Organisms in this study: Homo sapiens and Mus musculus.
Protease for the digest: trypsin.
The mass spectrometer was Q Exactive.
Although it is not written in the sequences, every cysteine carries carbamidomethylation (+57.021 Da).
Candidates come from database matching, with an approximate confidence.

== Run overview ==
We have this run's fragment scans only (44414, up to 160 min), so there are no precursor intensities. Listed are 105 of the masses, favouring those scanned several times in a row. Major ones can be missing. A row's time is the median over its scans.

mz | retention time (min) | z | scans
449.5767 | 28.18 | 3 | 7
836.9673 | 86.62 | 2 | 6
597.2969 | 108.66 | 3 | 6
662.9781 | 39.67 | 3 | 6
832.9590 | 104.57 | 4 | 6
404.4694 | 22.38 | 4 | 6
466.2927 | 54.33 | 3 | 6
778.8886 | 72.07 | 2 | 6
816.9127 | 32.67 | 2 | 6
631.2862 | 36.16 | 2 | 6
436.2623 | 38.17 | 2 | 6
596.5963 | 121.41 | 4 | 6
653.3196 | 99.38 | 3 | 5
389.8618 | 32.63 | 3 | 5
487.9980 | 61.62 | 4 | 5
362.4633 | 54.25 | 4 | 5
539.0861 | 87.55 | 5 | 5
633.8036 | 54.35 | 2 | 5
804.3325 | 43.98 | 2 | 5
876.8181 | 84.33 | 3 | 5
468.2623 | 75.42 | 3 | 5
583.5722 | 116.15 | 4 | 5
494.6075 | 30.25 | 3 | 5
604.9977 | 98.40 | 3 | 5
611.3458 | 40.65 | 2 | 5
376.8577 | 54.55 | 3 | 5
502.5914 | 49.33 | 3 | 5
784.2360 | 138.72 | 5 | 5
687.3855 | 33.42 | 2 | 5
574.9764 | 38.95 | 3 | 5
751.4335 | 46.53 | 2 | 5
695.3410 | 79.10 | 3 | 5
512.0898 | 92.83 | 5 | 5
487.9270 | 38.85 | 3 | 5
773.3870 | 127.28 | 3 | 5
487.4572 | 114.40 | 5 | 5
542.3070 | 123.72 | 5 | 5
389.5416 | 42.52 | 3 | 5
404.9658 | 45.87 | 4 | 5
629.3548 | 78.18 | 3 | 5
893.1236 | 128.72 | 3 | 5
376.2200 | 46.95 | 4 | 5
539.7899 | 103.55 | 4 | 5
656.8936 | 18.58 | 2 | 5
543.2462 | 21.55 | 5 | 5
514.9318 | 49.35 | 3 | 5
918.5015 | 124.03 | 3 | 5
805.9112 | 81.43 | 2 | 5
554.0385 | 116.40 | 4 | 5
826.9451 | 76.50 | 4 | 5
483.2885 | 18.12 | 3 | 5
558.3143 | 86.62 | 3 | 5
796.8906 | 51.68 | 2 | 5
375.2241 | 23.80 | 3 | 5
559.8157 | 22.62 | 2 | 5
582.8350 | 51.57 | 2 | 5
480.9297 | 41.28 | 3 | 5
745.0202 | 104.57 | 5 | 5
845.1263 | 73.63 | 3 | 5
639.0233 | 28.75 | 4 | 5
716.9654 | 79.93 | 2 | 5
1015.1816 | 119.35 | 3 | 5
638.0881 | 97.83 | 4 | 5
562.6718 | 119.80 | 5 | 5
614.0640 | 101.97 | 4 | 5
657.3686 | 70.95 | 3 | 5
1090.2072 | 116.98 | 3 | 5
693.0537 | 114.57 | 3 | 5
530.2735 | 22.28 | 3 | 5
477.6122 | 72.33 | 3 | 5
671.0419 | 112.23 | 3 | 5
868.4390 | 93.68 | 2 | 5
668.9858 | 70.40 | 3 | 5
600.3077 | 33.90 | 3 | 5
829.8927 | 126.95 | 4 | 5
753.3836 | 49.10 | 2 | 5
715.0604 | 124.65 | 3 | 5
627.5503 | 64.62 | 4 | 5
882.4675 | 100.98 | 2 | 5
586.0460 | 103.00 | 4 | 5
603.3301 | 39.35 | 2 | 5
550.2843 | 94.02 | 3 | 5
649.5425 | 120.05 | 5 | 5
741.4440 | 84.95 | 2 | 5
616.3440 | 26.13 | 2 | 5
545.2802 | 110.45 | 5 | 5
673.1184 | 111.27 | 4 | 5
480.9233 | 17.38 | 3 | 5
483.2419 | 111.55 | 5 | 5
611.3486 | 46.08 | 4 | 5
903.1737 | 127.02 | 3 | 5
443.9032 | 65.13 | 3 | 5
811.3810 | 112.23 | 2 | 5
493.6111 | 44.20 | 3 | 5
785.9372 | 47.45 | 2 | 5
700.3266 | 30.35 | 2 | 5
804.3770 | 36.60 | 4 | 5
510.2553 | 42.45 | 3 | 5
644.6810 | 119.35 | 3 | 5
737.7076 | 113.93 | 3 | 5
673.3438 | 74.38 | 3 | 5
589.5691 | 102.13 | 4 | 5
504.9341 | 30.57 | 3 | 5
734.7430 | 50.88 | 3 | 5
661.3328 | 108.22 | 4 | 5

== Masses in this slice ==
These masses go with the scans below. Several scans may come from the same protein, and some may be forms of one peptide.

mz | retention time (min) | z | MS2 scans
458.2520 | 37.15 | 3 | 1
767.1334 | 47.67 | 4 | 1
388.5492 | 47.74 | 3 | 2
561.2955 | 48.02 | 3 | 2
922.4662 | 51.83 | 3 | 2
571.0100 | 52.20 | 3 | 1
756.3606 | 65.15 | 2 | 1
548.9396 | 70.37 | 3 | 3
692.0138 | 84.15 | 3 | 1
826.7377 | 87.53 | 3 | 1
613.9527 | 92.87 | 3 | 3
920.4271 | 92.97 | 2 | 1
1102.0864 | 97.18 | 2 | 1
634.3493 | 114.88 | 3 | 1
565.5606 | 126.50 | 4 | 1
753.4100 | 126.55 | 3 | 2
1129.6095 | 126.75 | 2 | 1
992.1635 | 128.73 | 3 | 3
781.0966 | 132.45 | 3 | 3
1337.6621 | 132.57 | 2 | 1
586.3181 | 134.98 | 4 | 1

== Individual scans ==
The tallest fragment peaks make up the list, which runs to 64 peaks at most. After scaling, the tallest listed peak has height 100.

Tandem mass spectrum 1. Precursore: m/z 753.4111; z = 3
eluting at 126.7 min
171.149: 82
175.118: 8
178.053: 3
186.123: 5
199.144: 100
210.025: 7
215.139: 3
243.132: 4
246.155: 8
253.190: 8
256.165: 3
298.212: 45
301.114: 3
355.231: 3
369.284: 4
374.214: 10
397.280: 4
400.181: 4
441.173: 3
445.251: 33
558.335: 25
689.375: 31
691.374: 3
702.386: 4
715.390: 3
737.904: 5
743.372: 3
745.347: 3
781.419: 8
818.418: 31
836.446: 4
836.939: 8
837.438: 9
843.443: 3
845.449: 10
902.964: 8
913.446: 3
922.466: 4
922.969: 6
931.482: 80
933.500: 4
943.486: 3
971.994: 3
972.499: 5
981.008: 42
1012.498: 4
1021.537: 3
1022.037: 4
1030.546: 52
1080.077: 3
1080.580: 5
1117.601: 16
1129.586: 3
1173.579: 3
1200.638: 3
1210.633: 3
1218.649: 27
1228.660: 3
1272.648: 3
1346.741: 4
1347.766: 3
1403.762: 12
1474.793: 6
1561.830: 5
Marked peaks:
  175.118 y1
  246.155 y2
  374.214 y3
  445.251 y4
  558.335 y5
  689.375 y6
  818.418 y7
  1117.601 y10
  1218.649 y11
  1346.741 y12
  1403.762 y13
  702.386 y13²⁺
  1474.793 y14
  737.904 y14²⁺
  1561.830 y15
  781.419 y15²⁺
  845.449 y16²⁺
  902.964 y17²⁺
  981.008 y19²⁺
  1030.546 y20²⁺
  1080.077 y21²⁺
  199.144 b2
  298.212 b3
  397.280 b4
  1228.660 b13
  1200.638 y11-H2O
  836.446 y16-H2O²⁺
  836.939 y16-NH3²⁺
  922.466 y18-H2O²⁺
  971.994 y19-H2O²⁺
  972.499 y19-NH3²⁺
  1021.537 y20-H2O²⁺
  1022.037 y20-NH3²⁺
  837.438 b9-H2O
  1210.633 b13-H2O
  171.149 a2
  369.284 a4
  186.123 internal GK
  215.139 internal LE-CO
  243.132 internal LE
  256.165 internal VVG
  301.114 internal GDQ
  355.231 internal VVVG
  400.181 internal VGDQ
  922.969 y18-H2O²⁺ 13C
  1080.580 y21²⁺ 13C
Leading candidate: VVVVGDQSAGKTSVLEMIAQAR
ID confidence: firm, 99%

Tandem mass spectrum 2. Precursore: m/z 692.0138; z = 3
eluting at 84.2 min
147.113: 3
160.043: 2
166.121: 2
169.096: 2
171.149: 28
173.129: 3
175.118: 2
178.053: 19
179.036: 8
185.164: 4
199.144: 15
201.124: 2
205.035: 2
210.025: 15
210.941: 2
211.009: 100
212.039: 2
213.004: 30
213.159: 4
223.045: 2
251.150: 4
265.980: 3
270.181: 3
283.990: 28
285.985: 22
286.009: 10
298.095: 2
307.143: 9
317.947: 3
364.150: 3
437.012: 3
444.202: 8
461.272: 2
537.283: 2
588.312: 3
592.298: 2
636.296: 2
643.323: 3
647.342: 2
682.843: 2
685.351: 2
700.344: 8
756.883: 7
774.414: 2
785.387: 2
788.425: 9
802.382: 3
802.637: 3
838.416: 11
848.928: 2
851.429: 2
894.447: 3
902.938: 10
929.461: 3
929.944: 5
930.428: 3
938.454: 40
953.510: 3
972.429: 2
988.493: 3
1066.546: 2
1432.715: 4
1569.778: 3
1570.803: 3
Marked peaks:
  147.113 y1
  307.143 y2
  444.202 y3
  643.323 y11²⁺
  700.344 y12²⁺
  756.883 y13²⁺
  838.416 y14²⁺
  902.938 y15²⁺
  938.454 y16²⁺
  199.144 b2
  270.181 b3
  929.944 y16-NH3²⁺
  171.149 a2
  364.150 internal AEY
Leading candidate: VVAEYLNGAVREESIHCK
ID confidence: good, 90%

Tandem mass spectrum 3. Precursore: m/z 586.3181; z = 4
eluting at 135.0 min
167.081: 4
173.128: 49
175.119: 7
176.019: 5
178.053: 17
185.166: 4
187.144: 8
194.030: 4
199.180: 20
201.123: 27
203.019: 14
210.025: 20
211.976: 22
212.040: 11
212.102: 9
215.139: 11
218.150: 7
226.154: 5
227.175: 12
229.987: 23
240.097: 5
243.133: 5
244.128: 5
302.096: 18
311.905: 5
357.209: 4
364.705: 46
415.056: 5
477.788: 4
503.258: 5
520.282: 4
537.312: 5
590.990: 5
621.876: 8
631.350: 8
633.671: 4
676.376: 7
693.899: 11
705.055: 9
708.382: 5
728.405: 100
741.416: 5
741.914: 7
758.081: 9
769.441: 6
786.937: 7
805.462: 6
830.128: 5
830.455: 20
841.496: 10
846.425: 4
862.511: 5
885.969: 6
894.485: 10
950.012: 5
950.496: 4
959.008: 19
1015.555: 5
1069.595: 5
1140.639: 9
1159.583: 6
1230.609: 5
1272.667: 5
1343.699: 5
Marked peaks: no ion series assigned
Leading candidate: none found

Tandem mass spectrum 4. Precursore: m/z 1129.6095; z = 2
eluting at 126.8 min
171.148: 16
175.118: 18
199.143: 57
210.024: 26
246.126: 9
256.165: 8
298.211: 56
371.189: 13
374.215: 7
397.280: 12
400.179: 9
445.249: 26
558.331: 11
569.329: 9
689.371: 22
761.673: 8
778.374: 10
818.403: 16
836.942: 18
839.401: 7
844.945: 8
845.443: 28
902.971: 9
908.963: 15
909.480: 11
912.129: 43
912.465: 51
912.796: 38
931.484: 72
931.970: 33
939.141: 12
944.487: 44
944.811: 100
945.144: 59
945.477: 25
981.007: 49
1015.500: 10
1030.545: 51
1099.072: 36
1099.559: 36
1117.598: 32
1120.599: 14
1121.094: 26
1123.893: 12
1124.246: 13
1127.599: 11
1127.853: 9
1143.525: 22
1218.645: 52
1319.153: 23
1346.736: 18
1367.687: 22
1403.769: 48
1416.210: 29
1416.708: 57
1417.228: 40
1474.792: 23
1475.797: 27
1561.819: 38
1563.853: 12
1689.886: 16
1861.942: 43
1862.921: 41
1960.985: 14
Same neutral mass as scan 1, at another charge and at about the same time. Shared peaks include that scan's y12, y13, y14, y15, y16²⁺, y17²⁺, y19²⁺ and y20²⁺.
Marked peaks:
  175.118 y1
  374.215 y3
  445.249 y4
  558.331 y5
  689.371 y6
  818.403 y7
  1117.598 y10
  1218.645 y11
  1346.736 y12
  1403.769 y13
  1474.792 y14
  1561.819 y15
  1689.886 y16
  845.443 y16²⁺
  902.971 y17²⁺
  1861.942 y18
  931.484 y18²⁺
  1960.985 y19
  981.007 y19²⁺
  1030.545 y20²⁺
  199.143 b2
  298.211 b3
  397.280 b4
  569.329 b6
  912.465 b10
  836.942 y16-NH3²⁺
  171.148 a2
  1120.599 prec-H2O²⁺
  1121.094 prec-NH3²⁺
  256.165 internal VVG
  371.189 internal VVGD
  400.179 internal VGDQ
  1475.797 y14 13C
Leading candidate: VVVVGDQSAGKTSVLEMIAQAR
ID confidence: firm, 99%

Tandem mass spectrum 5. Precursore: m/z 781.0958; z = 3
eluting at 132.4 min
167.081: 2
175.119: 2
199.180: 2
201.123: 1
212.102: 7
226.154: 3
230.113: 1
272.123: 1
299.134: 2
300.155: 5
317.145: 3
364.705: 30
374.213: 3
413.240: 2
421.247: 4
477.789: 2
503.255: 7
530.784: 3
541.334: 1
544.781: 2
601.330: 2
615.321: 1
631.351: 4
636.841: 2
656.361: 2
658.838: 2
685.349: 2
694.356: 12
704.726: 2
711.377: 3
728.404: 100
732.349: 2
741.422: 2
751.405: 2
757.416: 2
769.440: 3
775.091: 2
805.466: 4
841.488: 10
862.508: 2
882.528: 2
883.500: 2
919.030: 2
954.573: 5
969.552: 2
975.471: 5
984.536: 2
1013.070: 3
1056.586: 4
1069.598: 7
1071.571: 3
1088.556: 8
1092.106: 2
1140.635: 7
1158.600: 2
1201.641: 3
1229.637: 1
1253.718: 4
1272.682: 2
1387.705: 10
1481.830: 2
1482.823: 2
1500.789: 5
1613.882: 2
Marked peaks:
  631.351 y5
  1201.641 y10
  601.330 y10²⁺
  1272.682 y11
  636.841 y11²⁺
  1069.598 b10
  1140.635 b11
  1482.823 b14
  201.123 a2
  775.091 prec-H2O³⁺
Leading candidate: LDGGLDKLKEATIQLDELNQK
ID confidence: tentative, 55%

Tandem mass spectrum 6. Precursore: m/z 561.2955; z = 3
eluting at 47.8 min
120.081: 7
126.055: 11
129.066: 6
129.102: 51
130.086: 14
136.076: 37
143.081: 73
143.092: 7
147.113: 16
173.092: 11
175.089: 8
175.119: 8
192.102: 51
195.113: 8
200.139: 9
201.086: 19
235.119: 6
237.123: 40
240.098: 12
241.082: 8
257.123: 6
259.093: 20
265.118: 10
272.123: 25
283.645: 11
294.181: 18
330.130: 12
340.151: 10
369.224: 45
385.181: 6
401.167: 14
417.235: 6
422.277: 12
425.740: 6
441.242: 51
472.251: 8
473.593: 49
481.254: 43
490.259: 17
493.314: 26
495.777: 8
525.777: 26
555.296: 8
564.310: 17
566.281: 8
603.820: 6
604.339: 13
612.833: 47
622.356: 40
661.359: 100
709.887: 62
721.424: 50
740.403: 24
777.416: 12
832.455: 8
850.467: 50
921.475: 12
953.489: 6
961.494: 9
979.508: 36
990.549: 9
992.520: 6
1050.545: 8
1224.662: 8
Marked peaks: no ion series assigned
Leading candidate: no confident match

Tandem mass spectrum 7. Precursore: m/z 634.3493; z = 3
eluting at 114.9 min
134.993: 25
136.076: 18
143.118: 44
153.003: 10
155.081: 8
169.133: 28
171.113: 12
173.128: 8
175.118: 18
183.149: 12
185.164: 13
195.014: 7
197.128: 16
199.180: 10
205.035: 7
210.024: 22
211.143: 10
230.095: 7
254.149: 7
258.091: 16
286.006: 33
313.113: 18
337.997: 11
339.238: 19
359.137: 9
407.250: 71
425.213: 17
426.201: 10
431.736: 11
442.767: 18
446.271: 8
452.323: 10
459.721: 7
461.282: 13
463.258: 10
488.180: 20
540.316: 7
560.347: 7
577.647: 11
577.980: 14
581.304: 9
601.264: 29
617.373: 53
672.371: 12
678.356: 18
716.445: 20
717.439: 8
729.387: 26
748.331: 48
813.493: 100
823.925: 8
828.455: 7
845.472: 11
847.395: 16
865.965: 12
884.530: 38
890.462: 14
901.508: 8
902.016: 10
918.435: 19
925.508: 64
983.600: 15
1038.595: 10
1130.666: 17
Marked peaks:
  175.118 y1
  461.282 y4
  560.347 y5
  617.373 y6
  716.445 y7
  813.493 y8
  407.250 y8²⁺
  884.530 y9
  442.767 y9²⁺
  983.600 y10
  1130.666 y11
  865.965 y16²⁺
  577.647 y16³⁺
  171.113 b2
  918.435 b8
  143.118 a2
  254.149 internal PVG
  359.137 internal PCT
  488.180 internal PCTE
  601.264 internal PCTEL
  748.331 internal PCTELF
  577.980 y16³⁺ 13C
Leading candidate: GLPCTELFVAPVGVASKR
ID confidence: firm, 99%

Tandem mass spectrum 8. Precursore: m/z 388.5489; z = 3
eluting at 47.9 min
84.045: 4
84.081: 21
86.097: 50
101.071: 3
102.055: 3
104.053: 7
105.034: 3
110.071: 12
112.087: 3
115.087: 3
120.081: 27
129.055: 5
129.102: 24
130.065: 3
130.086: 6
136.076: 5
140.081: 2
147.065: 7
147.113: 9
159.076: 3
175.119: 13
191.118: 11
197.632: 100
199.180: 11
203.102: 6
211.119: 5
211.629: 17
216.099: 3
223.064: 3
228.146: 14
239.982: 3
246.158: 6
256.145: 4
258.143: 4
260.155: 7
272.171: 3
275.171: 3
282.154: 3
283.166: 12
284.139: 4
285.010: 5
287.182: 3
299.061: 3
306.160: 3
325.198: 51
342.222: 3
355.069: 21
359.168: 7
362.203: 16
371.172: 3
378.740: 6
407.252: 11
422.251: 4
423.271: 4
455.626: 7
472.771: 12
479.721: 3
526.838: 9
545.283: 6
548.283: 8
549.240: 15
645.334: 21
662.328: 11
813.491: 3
Marked peaks:
  147.113 y1
  275.171 y2
  362.203 y3
  548.283 y4
  645.334 y5
  228.146 b2
  325.198 b3
  422.251 b4
  211.629 b4²⁺
  260.155 b5²⁺
  129.102 y1-H2O
  130.086 y1-NH3
  258.143 y2-NH3
  211.119 b2-NH3
  371.172 internal PWS
  662.328 internal PPPPWS
  84.045 immonium Q-NH3
  84.081 immonium K-NH3
  101.071 immonium Q
  112.087 immonium R-NH3
Leading candidate: ARPPPPWSQK
ID confidence: firm, 99%

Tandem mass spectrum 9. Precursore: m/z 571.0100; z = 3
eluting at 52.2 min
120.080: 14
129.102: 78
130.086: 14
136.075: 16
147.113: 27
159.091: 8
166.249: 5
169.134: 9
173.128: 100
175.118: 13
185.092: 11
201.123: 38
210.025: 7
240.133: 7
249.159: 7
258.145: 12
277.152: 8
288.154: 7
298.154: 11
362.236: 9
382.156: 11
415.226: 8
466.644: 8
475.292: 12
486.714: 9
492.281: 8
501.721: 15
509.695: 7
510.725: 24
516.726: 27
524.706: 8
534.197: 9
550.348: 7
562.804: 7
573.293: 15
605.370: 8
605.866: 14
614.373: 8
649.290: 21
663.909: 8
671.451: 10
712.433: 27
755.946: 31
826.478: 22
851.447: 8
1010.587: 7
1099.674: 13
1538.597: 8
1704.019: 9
Marked peaks:
  147.113 y1
  362.236 y3
  671.451 y6
  1099.674 y10
  550.348 y10²⁺
  614.373 y11²⁺
  663.909 y12²⁺
  712.433 y13²⁺
  475.292 y13³⁺
  755.946 y14²⁺
  201.123 b2
  288.154 b3
  129.102 y1-H2O
  130.086 y1-NH3
  605.370 y11-H2O²⁺
  605.866 y11-NH3²⁺
  173.128 a2
  185.092 internal SP
Leading candidate: SLSPVQATQKPLVSKK
ID confidence: firm, 99%

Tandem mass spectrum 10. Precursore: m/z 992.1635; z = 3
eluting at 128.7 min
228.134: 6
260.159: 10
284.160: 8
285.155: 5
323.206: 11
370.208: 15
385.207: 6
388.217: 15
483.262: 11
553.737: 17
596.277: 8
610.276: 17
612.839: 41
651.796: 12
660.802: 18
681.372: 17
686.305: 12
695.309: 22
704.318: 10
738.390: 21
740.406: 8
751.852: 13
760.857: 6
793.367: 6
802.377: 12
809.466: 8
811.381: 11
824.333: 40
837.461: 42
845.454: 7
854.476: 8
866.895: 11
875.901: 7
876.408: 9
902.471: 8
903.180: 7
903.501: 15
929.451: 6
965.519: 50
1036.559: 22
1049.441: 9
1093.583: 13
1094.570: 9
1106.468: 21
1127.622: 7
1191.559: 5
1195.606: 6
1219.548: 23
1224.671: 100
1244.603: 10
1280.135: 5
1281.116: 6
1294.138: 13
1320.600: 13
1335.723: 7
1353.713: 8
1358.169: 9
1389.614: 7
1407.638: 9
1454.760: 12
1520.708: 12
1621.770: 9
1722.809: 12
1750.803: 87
Marked peaks:
  260.159 y3
  388.217 y4
  845.454 y9
  902.471 y10
  1127.622 y12
  1224.671 y13
  612.839 y13²⁺
  1353.713 y14
  1454.760 y15
  824.333 b7
  1049.441 b10
  1106.468 b11
  553.737 b11²⁺
  1219.548 b12
  610.276 b12²⁺
  1320.600 b13
  660.802 b13²⁺
  1407.638 b14
  704.318 b14²⁺
  1520.708 b15
  760.857 b15²⁺
  1621.770 b16
  811.381 b16²⁺
  1750.803 b17
  875.901 b17²⁺
  1244.603 b25²⁺
  1294.138 b26²⁺
  1358.169 b27²⁺
  370.208 y4-H2O
  1335.723 y14-H2O
  651.796 b13-H2O²⁺
  1389.614 b14-H2O
  695.309 b14-H2O²⁺
  751.852 b15-H2O²⁺
  802.377 b16-H2O²⁺
  866.895 b17-H2O²⁺
  1191.559 a12
  1722.809 a17
  228.134 internal VQ
  285.155 internal GVQ
  323.206 internal PPK
  876.408 b17²⁺ 13C
Leading candidate: SGRFSCEPAGGLTSLTEPPKGPGFGVQAGL
ID confidence: firm, 99%

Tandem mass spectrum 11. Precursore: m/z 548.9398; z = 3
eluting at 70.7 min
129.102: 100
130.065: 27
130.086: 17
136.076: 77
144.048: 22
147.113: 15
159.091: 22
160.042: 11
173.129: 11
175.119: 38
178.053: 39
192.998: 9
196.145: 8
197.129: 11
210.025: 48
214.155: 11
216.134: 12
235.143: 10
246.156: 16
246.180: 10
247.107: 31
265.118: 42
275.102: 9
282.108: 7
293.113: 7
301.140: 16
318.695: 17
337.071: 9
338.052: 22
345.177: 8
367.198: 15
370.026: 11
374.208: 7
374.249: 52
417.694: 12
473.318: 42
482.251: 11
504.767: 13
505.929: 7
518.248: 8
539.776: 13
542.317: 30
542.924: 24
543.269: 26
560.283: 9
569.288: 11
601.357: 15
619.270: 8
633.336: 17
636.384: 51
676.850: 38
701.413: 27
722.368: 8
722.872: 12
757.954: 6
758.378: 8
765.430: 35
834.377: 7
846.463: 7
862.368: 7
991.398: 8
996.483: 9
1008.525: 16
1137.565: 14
Marked peaks:
  175.119 y1
  246.156 y2
  374.249 y3
  473.318 y4
  636.384 y5
  318.695 y5²⁺
  765.430 y6
  1008.525 y8
  504.767 y8²⁺
  1137.565 y9
  569.288 y9²⁺
  633.336 y10²⁺
  676.850 y11²⁺
  758.378 y12²⁺
  293.113 b2
  374.208 y6-H2O²⁺
  560.283 y9-H2O²⁺
  275.102 b2-H2O
  619.270 b5-H2O
  862.368 b7-H2O
  265.118 a2
  543.269 prec-NH3³⁺
  216.134 internal SK
  345.177 internal SKE
  136.076 immonium Y
  159.091 immonium W
Leading candidate: EYSKEGWEYVKAR
ID confidence: firm, 99%

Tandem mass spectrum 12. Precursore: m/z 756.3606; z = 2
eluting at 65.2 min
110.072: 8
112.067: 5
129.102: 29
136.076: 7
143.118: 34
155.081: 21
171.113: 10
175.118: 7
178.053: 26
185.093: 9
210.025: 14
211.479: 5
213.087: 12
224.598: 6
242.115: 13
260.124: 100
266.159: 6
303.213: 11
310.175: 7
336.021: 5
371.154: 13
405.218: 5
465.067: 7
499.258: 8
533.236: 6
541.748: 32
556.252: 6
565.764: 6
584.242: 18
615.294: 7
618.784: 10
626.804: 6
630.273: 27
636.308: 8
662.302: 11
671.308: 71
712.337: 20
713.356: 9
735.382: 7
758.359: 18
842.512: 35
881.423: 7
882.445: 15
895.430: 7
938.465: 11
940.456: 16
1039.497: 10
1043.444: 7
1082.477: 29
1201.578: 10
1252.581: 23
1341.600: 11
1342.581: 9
Marked peaks:
  260.124 y3
  630.273 y7
  758.359 y8
  895.430 y9
  1341.600 y13
  671.308 y13²⁺
  171.113 b2
  882.445 b8
  1252.581 b12
  626.804 b12²⁺
  242.115 y3-H2O
  556.252 y11-H2O²⁺
  662.302 y13-H2O²⁺
  143.118 a2
  155.081 internal PG
  185.093 internal PD-CO
  213.087 internal PD
  266.159 internal HK
  371.154 internal PASD
  584.242 internal PDSFH
  712.337 internal PDSFHK
  110.072 immonium H
Leading candidate: GLPDSFHKPASDPGS
ID confidence: good, 90%

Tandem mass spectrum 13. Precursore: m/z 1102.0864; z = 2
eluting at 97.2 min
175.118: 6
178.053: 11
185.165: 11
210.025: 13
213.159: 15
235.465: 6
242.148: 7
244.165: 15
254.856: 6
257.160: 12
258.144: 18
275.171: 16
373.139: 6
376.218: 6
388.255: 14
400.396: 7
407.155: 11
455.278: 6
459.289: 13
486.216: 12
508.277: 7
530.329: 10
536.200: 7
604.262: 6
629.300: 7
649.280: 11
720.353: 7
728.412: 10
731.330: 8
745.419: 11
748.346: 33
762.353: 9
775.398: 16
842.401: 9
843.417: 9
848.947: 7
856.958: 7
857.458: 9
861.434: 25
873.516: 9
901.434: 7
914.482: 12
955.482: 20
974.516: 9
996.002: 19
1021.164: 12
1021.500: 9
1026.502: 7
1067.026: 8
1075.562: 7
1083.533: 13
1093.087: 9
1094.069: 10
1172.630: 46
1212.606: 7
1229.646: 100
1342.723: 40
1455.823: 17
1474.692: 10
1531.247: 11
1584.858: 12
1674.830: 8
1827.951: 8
Marked peaks:
  275.171 y2
  388.255 y3
  459.289 y4
  530.329 y5
  745.419 y7
  873.516 y8
  1075.562 y10
  1172.630 y11
  1229.646 y12
  1342.723 y13
  1455.823 y14
  728.412 y14²⁺
  1584.858 y15
  856.958 y16²⁺
  1827.951 y17
  914.482 y17²⁺
  996.002 y18²⁺
  213.159 b2
  376.218 b3
  748.346 b6
  861.434 b7
  974.516 b8
  257.160 y2-H2O
  258.144 y2-NH3
  1212.606 y12-NH3
  731.330 b6-NH3
  843.417 b7-H2O
  185.165 a2
  720.353 a6
  1093.087 prec-H2O²⁺
  242.148 internal LQ
  407.155 internal YDQ
  486.216 internal DQEL
  536.200 internal YDQE
  857.458 y16²⁺ 13C
Leading candidate: LVYDQELLGPSDKSQAALQK
ID confidence: firm, 99%

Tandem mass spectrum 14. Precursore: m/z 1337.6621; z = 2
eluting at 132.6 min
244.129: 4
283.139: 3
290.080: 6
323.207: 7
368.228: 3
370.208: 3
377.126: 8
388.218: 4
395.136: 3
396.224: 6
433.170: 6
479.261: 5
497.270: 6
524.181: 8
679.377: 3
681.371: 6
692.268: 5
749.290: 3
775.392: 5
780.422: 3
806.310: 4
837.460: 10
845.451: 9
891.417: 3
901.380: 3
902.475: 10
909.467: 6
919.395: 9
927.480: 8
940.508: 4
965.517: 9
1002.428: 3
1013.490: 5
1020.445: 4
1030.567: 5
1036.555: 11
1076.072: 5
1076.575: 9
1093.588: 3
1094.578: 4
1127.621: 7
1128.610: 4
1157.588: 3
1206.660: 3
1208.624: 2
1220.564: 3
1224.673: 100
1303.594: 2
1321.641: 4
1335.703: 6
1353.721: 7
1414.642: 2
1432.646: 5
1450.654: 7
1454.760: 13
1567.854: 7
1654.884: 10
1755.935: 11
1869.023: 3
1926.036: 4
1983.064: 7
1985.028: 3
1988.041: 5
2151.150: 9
Against scan 10, the neutral mass is about 300.16 Da lighter. The peaks in common include that scan's y4, y9, y10, y12, y13, y14 and y15. Shifted by that mass: that scan's b7 to 524.181 (b4 here), b10 to 749.290 (b7 here), b11 to 806.310 (b8 here), b12 to 919.395 (b9 here), b13 to 1020.445 (b10 here).
Marked peaks:
  388.218 y4
  845.451 y9
  902.475 y10
  1030.567 y11
  1127.621 y12
  1224.673 y13
  1353.721 y14
  1454.760 y15
  1567.854 y16
  1654.884 y17
  1755.935 y18
  1869.023 y19
  1926.036 y20
  1983.064 y21
  2151.150 y23
  1076.072 y23²⁺
  395.136 b3
  524.181 b4
  692.268 b6
  749.290 b7
  806.310 b8
  919.395 b9
  1020.445 b10
  1220.564 b12
  1450.654 b14
  370.208 y4-H2O
  1335.703 y14-H2O
  377.126 b3-H2O
  901.380 b9-H2O
  1002.428 b10-H2O
  1303.594 b13-H2O
  1432.646 b14-H2O
  283.139 internal PAGG
  290.080 internal CE
  323.207 internal PPK
  396.224 internal PAGGL
  497.270 internal PAGGLT
  1076.575 y23²⁺ 13C
Leading candidate: FSCEPAGGLTSLTEPPKGPGFGVQAGL
ID confidence: firm, 99%

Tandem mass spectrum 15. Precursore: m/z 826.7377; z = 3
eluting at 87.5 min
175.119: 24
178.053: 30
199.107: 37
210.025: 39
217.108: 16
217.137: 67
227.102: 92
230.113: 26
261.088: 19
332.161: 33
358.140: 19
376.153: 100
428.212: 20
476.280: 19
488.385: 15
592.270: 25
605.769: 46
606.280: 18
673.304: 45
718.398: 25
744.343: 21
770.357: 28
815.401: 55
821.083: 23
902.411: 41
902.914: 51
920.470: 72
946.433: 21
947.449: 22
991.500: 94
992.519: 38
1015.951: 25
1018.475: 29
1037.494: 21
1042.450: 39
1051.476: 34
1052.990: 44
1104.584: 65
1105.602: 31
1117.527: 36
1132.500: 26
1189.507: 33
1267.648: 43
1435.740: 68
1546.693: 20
Marked peaks:
  175.119 y1
  476.280 y4
  718.398 y6
  920.470 y8
  991.500 y9
  1104.584 y10
  1267.648 y11
  1435.740 y13
  1052.990 y18²⁺
  1042.450 b8
  605.769 b10²⁺
  770.357 b13-H2O²⁺
  217.137 a2
  332.161 internal PAY
Leading candidate: MLKCNEEHPAYLASDEITTVR selected as M+1
ID confidence: good, 90%

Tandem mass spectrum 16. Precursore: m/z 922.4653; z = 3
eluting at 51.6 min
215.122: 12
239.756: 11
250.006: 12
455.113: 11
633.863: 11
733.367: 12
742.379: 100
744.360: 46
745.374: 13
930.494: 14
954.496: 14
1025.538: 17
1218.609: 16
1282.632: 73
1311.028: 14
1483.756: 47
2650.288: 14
Marked peaks:
  930.494 y8
  1218.609 y12
  1483.756 y15
  742.379 y15²⁺
  744.360 b7
  954.496 b9
  1025.538 b10
  1282.632 b12
  745.374 y6-NH3
  733.367 y15-H2O²⁺
Leading candidate: RATASEQPLAQEPPASGGSPATTKEQR
ID confidence: tentative, 60%

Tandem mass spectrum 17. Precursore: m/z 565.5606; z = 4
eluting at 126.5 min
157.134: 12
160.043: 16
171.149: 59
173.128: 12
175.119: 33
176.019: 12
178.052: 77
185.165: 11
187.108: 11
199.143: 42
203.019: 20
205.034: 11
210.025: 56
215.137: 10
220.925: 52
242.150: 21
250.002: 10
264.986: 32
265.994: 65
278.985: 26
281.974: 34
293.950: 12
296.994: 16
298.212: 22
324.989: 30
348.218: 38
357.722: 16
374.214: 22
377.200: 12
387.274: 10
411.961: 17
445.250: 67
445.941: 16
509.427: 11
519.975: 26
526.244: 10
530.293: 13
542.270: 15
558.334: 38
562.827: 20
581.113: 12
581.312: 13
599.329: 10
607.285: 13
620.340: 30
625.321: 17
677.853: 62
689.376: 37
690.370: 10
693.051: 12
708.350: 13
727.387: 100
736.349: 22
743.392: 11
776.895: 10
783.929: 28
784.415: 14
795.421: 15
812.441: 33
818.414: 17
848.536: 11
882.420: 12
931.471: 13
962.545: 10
Marked peaks:
  175.119 y1
  374.214 y3
  445.250 y4
  558.334 y5
  689.376 y6
  818.414 y7
  931.471 y18²⁺
  199.143 b2
  298.212 b3
  784.415 b8
  171.149 a2
Leading candidate: VVVVGDQSAGKTSVLEMIAQAR selected as M+1
ID confidence: good, 90%

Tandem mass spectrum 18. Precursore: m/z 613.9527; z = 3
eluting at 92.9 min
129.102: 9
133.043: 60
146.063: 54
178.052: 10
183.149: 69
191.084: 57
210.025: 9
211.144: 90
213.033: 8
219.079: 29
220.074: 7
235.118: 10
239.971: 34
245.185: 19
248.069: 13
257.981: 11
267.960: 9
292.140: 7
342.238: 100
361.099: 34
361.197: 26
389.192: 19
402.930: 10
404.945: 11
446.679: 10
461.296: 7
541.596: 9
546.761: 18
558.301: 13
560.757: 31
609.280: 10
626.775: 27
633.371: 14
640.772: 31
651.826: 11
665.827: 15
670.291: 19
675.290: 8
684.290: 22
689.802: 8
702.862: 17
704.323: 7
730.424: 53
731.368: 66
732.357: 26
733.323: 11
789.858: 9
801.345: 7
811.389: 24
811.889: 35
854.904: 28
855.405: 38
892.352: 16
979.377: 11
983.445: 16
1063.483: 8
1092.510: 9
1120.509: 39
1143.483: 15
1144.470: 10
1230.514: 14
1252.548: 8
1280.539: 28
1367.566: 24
Marked peaks:
  245.185 y2
  342.238 y3
  633.371 y6
  730.424 y7
  702.862 y13²⁺
  731.368 y14²⁺
  811.389 y15²⁺
  854.904 y16²⁺
  219.079 b2
  361.099 b3-H2O
  191.084 a2
  292.140 internal PGH
  389.192 internal PPGH
  133.043 immonium C(cam)
  811.889 y15²⁺ 13C
  855.405 y16²⁺ 13C
Leading candidate: MSCGGGRPFCPPGHPLL
ID confidence: firm, 99%

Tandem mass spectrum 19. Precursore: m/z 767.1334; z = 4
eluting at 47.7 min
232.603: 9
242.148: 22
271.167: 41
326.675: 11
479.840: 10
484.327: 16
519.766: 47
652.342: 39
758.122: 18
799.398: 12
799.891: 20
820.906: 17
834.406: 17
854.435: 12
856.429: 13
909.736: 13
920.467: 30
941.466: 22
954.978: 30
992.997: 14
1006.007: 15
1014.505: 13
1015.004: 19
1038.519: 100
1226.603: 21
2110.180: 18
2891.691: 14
Marked peaks:
  652.342 y6
  326.675 y6²⁺
  854.435 y8
  941.466 y9
  1038.519 y10
  519.766 y10²⁺
  1226.603 y12
  242.148 b2
  820.906 b15²⁺
  856.429 b16²⁺
  920.467 b17²⁺
  1014.505 b19²⁺
  954.978 b18-H2O²⁺
  1006.007 b19-NH3²⁺
  1015.004 b19²⁺ 13C
Leading candidate: LQSGEVTKEERQPASAQSTPSTTPHSSPK
ID confidence: good, 90%

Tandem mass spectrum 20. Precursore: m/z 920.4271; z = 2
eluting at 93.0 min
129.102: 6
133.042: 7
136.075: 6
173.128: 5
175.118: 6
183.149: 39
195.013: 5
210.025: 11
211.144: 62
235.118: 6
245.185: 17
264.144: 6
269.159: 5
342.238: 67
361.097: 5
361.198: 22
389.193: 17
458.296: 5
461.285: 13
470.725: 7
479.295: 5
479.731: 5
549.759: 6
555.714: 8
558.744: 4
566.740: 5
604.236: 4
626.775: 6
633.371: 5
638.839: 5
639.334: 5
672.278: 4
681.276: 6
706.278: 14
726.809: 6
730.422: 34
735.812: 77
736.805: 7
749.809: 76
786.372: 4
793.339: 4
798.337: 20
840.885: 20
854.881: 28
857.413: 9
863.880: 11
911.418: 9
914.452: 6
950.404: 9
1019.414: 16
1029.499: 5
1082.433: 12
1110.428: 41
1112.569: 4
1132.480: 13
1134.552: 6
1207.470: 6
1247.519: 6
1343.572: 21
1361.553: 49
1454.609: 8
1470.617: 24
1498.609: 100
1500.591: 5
The same neutral mass as scan 18, in a different charge state and at about the same time. Shared peaks include scan 18's y2, y3, y6 and y7.
Marked peaks:
  245.185 y2
  342.238 y3
  479.295 y4
  633.371 y6
  730.422 y7
  706.278 b7
  950.404 b9
  1110.428 b10
  555.714 b10²⁺
  1207.470 b11
  604.236 b11²⁺
  1361.553 b13
  681.276 b13²⁺
  1498.609 b14
  749.809 b14²⁺
  798.337 b15²⁺
  854.881 b16²⁺
  461.285 y4-H2O
  361.097 b3-H2O
  672.278 b13-H2O²⁺
  1082.433 a10
  1470.617 a14
  911.418 prec-H2O²⁺
  183.149 internal PL-CO
  211.144 internal PL
  235.118 internal HP
  389.193 internal PPGH
  133.042 immonium C(cam)
Leading candidate: MSCGGGRPFCPPGHPLL
ID confidence: firm, 99%
Likely interfering peptide: SSERTPGAATASASGAAEDGACGCLPNPGTFEECHR (4+, m/z 920.40): y1 175.118, b8 786.372, b9 857.413, b11 1029.499, y9 1132.480, y11 1343.572

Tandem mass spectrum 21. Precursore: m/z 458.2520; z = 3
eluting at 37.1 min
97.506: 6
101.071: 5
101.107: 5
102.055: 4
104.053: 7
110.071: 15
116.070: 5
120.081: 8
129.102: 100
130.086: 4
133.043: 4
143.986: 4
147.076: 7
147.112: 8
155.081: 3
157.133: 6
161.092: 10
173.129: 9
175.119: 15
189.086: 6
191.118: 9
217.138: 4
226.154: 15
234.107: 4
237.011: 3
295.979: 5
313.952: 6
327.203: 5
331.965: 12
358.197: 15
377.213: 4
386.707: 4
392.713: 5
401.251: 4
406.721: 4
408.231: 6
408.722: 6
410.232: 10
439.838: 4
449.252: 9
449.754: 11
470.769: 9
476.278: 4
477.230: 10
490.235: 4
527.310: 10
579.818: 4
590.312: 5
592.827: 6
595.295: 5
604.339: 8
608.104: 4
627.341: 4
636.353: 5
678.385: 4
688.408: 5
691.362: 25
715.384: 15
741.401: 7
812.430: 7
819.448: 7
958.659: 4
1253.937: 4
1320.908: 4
Marked peaks:
  175.119 y1
  377.213 y3
  476.278 y4
  604.339 y5
  741.401 y6
  812.430 y7
  406.721 y7²⁺
  470.769 y8²⁺
  527.310 y9²⁺
  592.827 y10²⁺
  636.353 y11²⁺
  189.086 b2
  627.341 y11-H2O²⁺
  161.092 a2
  101.071 immonium Q
  101.107 immonium K
  104.053 immonium M
  110.071 immonium H
Leading candidate: TSMLKAHQVTTR
ID confidence: firm, 99%

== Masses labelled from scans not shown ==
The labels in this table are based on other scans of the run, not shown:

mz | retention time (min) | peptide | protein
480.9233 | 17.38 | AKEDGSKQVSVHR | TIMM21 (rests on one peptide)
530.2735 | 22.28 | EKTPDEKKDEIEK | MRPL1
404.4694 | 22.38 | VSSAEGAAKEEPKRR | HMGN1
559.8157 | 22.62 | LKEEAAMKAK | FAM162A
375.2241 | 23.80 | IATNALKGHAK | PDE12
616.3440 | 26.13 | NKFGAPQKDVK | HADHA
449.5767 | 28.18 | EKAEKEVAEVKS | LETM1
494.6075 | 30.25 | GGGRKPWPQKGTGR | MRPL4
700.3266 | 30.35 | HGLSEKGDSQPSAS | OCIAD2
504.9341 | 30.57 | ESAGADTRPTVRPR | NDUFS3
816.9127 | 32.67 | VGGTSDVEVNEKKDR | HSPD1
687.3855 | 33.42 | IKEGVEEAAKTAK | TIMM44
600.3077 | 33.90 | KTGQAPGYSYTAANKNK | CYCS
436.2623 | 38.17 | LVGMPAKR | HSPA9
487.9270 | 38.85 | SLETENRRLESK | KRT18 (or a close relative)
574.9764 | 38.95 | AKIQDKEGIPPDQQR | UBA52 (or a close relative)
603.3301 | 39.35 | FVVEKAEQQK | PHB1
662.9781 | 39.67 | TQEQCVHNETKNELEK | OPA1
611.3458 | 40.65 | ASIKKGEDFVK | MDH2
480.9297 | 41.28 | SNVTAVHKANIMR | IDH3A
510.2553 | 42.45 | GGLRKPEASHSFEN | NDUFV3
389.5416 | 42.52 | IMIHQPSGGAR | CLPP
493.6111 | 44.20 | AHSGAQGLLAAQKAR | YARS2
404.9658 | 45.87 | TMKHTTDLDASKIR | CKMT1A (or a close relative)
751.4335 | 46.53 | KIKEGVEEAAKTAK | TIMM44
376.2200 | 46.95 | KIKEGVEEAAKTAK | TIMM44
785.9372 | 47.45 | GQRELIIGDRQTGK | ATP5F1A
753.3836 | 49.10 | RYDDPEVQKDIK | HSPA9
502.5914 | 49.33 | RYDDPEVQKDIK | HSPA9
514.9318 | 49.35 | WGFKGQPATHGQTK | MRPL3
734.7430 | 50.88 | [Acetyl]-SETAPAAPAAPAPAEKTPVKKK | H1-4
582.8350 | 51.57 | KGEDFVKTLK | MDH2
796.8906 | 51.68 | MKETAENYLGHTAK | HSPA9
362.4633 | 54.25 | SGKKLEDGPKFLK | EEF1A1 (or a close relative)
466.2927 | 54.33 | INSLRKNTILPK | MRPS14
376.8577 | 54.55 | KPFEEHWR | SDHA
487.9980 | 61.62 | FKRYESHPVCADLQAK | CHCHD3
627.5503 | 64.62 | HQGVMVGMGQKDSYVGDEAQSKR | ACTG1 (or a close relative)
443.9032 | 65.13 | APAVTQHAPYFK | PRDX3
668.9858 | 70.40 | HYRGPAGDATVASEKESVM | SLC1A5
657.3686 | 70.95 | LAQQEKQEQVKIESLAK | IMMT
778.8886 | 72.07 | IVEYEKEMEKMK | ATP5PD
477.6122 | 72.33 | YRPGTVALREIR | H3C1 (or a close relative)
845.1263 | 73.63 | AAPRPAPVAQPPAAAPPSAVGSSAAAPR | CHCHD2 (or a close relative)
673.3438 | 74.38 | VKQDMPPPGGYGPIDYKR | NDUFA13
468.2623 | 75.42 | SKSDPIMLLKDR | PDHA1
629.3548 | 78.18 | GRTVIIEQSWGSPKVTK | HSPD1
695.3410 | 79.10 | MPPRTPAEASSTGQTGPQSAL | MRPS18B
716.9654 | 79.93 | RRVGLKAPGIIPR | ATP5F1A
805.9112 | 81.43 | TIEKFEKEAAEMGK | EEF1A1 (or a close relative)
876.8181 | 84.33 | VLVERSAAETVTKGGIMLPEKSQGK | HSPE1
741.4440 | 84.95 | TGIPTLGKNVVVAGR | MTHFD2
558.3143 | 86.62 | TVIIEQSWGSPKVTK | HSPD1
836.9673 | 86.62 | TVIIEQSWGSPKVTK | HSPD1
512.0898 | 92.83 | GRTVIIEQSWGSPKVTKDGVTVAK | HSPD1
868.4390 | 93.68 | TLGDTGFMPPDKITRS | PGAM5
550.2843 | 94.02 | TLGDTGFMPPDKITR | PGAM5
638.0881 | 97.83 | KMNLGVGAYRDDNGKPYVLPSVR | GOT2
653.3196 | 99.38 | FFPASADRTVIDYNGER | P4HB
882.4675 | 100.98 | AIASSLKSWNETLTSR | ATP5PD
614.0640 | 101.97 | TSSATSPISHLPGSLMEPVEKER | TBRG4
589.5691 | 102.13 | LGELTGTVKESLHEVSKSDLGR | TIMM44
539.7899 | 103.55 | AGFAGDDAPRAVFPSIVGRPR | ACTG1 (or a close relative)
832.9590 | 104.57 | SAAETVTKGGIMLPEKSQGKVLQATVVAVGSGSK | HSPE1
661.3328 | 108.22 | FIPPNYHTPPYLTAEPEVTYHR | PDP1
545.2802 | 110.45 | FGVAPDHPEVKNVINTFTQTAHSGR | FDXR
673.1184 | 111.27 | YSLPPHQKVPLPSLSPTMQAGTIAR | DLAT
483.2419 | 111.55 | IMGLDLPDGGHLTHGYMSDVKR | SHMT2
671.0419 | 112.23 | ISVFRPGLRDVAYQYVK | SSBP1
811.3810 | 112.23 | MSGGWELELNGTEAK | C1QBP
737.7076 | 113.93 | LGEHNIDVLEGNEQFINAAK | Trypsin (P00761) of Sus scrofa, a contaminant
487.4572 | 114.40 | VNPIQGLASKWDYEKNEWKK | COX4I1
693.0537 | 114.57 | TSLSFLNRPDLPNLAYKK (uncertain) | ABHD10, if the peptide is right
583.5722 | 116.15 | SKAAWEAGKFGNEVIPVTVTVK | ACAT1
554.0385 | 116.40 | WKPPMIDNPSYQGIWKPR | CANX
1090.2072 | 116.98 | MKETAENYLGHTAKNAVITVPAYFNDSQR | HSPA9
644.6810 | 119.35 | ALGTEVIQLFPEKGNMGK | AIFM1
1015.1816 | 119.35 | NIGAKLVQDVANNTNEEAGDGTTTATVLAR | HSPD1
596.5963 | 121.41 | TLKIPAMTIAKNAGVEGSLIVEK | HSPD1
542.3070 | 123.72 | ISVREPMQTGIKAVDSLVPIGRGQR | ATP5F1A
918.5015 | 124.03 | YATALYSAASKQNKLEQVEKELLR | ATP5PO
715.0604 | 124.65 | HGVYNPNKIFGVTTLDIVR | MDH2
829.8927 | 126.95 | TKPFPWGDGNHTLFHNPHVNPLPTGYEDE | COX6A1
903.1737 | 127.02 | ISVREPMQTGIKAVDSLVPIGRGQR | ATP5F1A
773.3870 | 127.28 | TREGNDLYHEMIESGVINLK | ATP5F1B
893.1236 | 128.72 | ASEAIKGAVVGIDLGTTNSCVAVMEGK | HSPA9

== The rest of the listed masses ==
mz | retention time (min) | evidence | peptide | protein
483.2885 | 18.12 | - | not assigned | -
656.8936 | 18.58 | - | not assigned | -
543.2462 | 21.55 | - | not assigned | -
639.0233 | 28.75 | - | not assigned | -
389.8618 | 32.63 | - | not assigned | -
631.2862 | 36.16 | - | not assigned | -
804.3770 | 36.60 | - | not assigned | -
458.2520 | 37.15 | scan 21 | TSMLKAHQVTTR | OPA1
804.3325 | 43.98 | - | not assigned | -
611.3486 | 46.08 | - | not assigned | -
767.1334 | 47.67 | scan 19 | LQSGEVTKEERQPASAQSTPSTTPHSSPK | KIAA1191
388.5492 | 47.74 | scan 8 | ARPPPPWSQK | SCO1
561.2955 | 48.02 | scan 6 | not assigned | -
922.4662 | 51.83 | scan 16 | RATASEQPLAQEPPASGGSPATTKEQR (uncertain) | LAD1, if the peptide is right
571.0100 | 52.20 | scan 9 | SLSPVQATQKPLVSKK | LAD1
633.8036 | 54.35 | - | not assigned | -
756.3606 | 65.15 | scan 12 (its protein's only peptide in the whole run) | GLPDSFHKPASDPGS | NAGS (rests on one peptide)
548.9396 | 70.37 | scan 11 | EYSKEGWEYVKAR | MICOS13
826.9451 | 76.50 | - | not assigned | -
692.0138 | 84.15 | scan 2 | VVAEYLNGAVREESIHCK | MRPL43
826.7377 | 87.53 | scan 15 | MLKCNEEHPAYLASDEITTVR selected as M+1 | OPA1
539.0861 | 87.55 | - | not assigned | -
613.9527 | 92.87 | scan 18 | MSCGGGRPFCPPGHPLL | ATAD3B
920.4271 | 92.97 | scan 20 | MSCGGGRPFCPPGHPLL | ATAD3B
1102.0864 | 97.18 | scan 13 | LVYDQELLGPSDKSQAALQK | MICOS13
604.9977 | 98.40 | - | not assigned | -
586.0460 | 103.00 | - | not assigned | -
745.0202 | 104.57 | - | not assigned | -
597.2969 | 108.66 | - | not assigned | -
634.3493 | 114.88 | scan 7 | GLPCTELFVAPVGVASKR | LAD1
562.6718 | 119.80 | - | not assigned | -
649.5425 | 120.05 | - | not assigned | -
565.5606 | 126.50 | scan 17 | VVVVGDQSAGKTSVLEMIAQAR selected as M+1 | OPA1
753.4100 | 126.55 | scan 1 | VVVVGDQSAGKTSVLEMIAQAR | OPA1
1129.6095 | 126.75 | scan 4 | VVVVGDQSAGKTSVLEMIAQAR | OPA1
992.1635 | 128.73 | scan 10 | SGRFSCEPAGGLTSLTEPPKGPGFGVQAGL | NDUFV2
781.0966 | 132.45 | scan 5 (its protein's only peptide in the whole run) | LDGGLDKLKEATIQLDELNQK (uncertain) | DNAH10, if the peptide is right (rests on one peptide)
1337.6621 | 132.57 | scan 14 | FSCEPAGGLTSLTEPPKGPGFGVQAGL | NDUFV2
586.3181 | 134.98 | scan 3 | not assigned | -
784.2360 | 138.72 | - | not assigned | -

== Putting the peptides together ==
- Scans 1, 4, 15, 17 and 21: 3 peptides of Dynamin-like GTPase OPA1, mitochondrial (OPA1, O60313). These scans cover residues 291-312, 531-542 and 798-818 of its 960 residues.
- Scans 7 and 9: 2 peptides of Ladinin-1 (LAD1, O00515). These scans cover residues 121-136 and 425-442 of its 517 residues. Scan 16 may belong here too.
- Scans 10 and 14: 2 peptides of NADH dehydrogenase [ubiquinone] flavoprotein 2, mitochondrial (NDUFV2, P19404). These scans cover residues 220-249 of its 249 residues.
- Scans 11 and 13: 2 peptides of MICOS complex subunit MIC13 (MICOS13, Q5XKP0). These scans cover residues 24-43 and 104-116 of its 118 residues.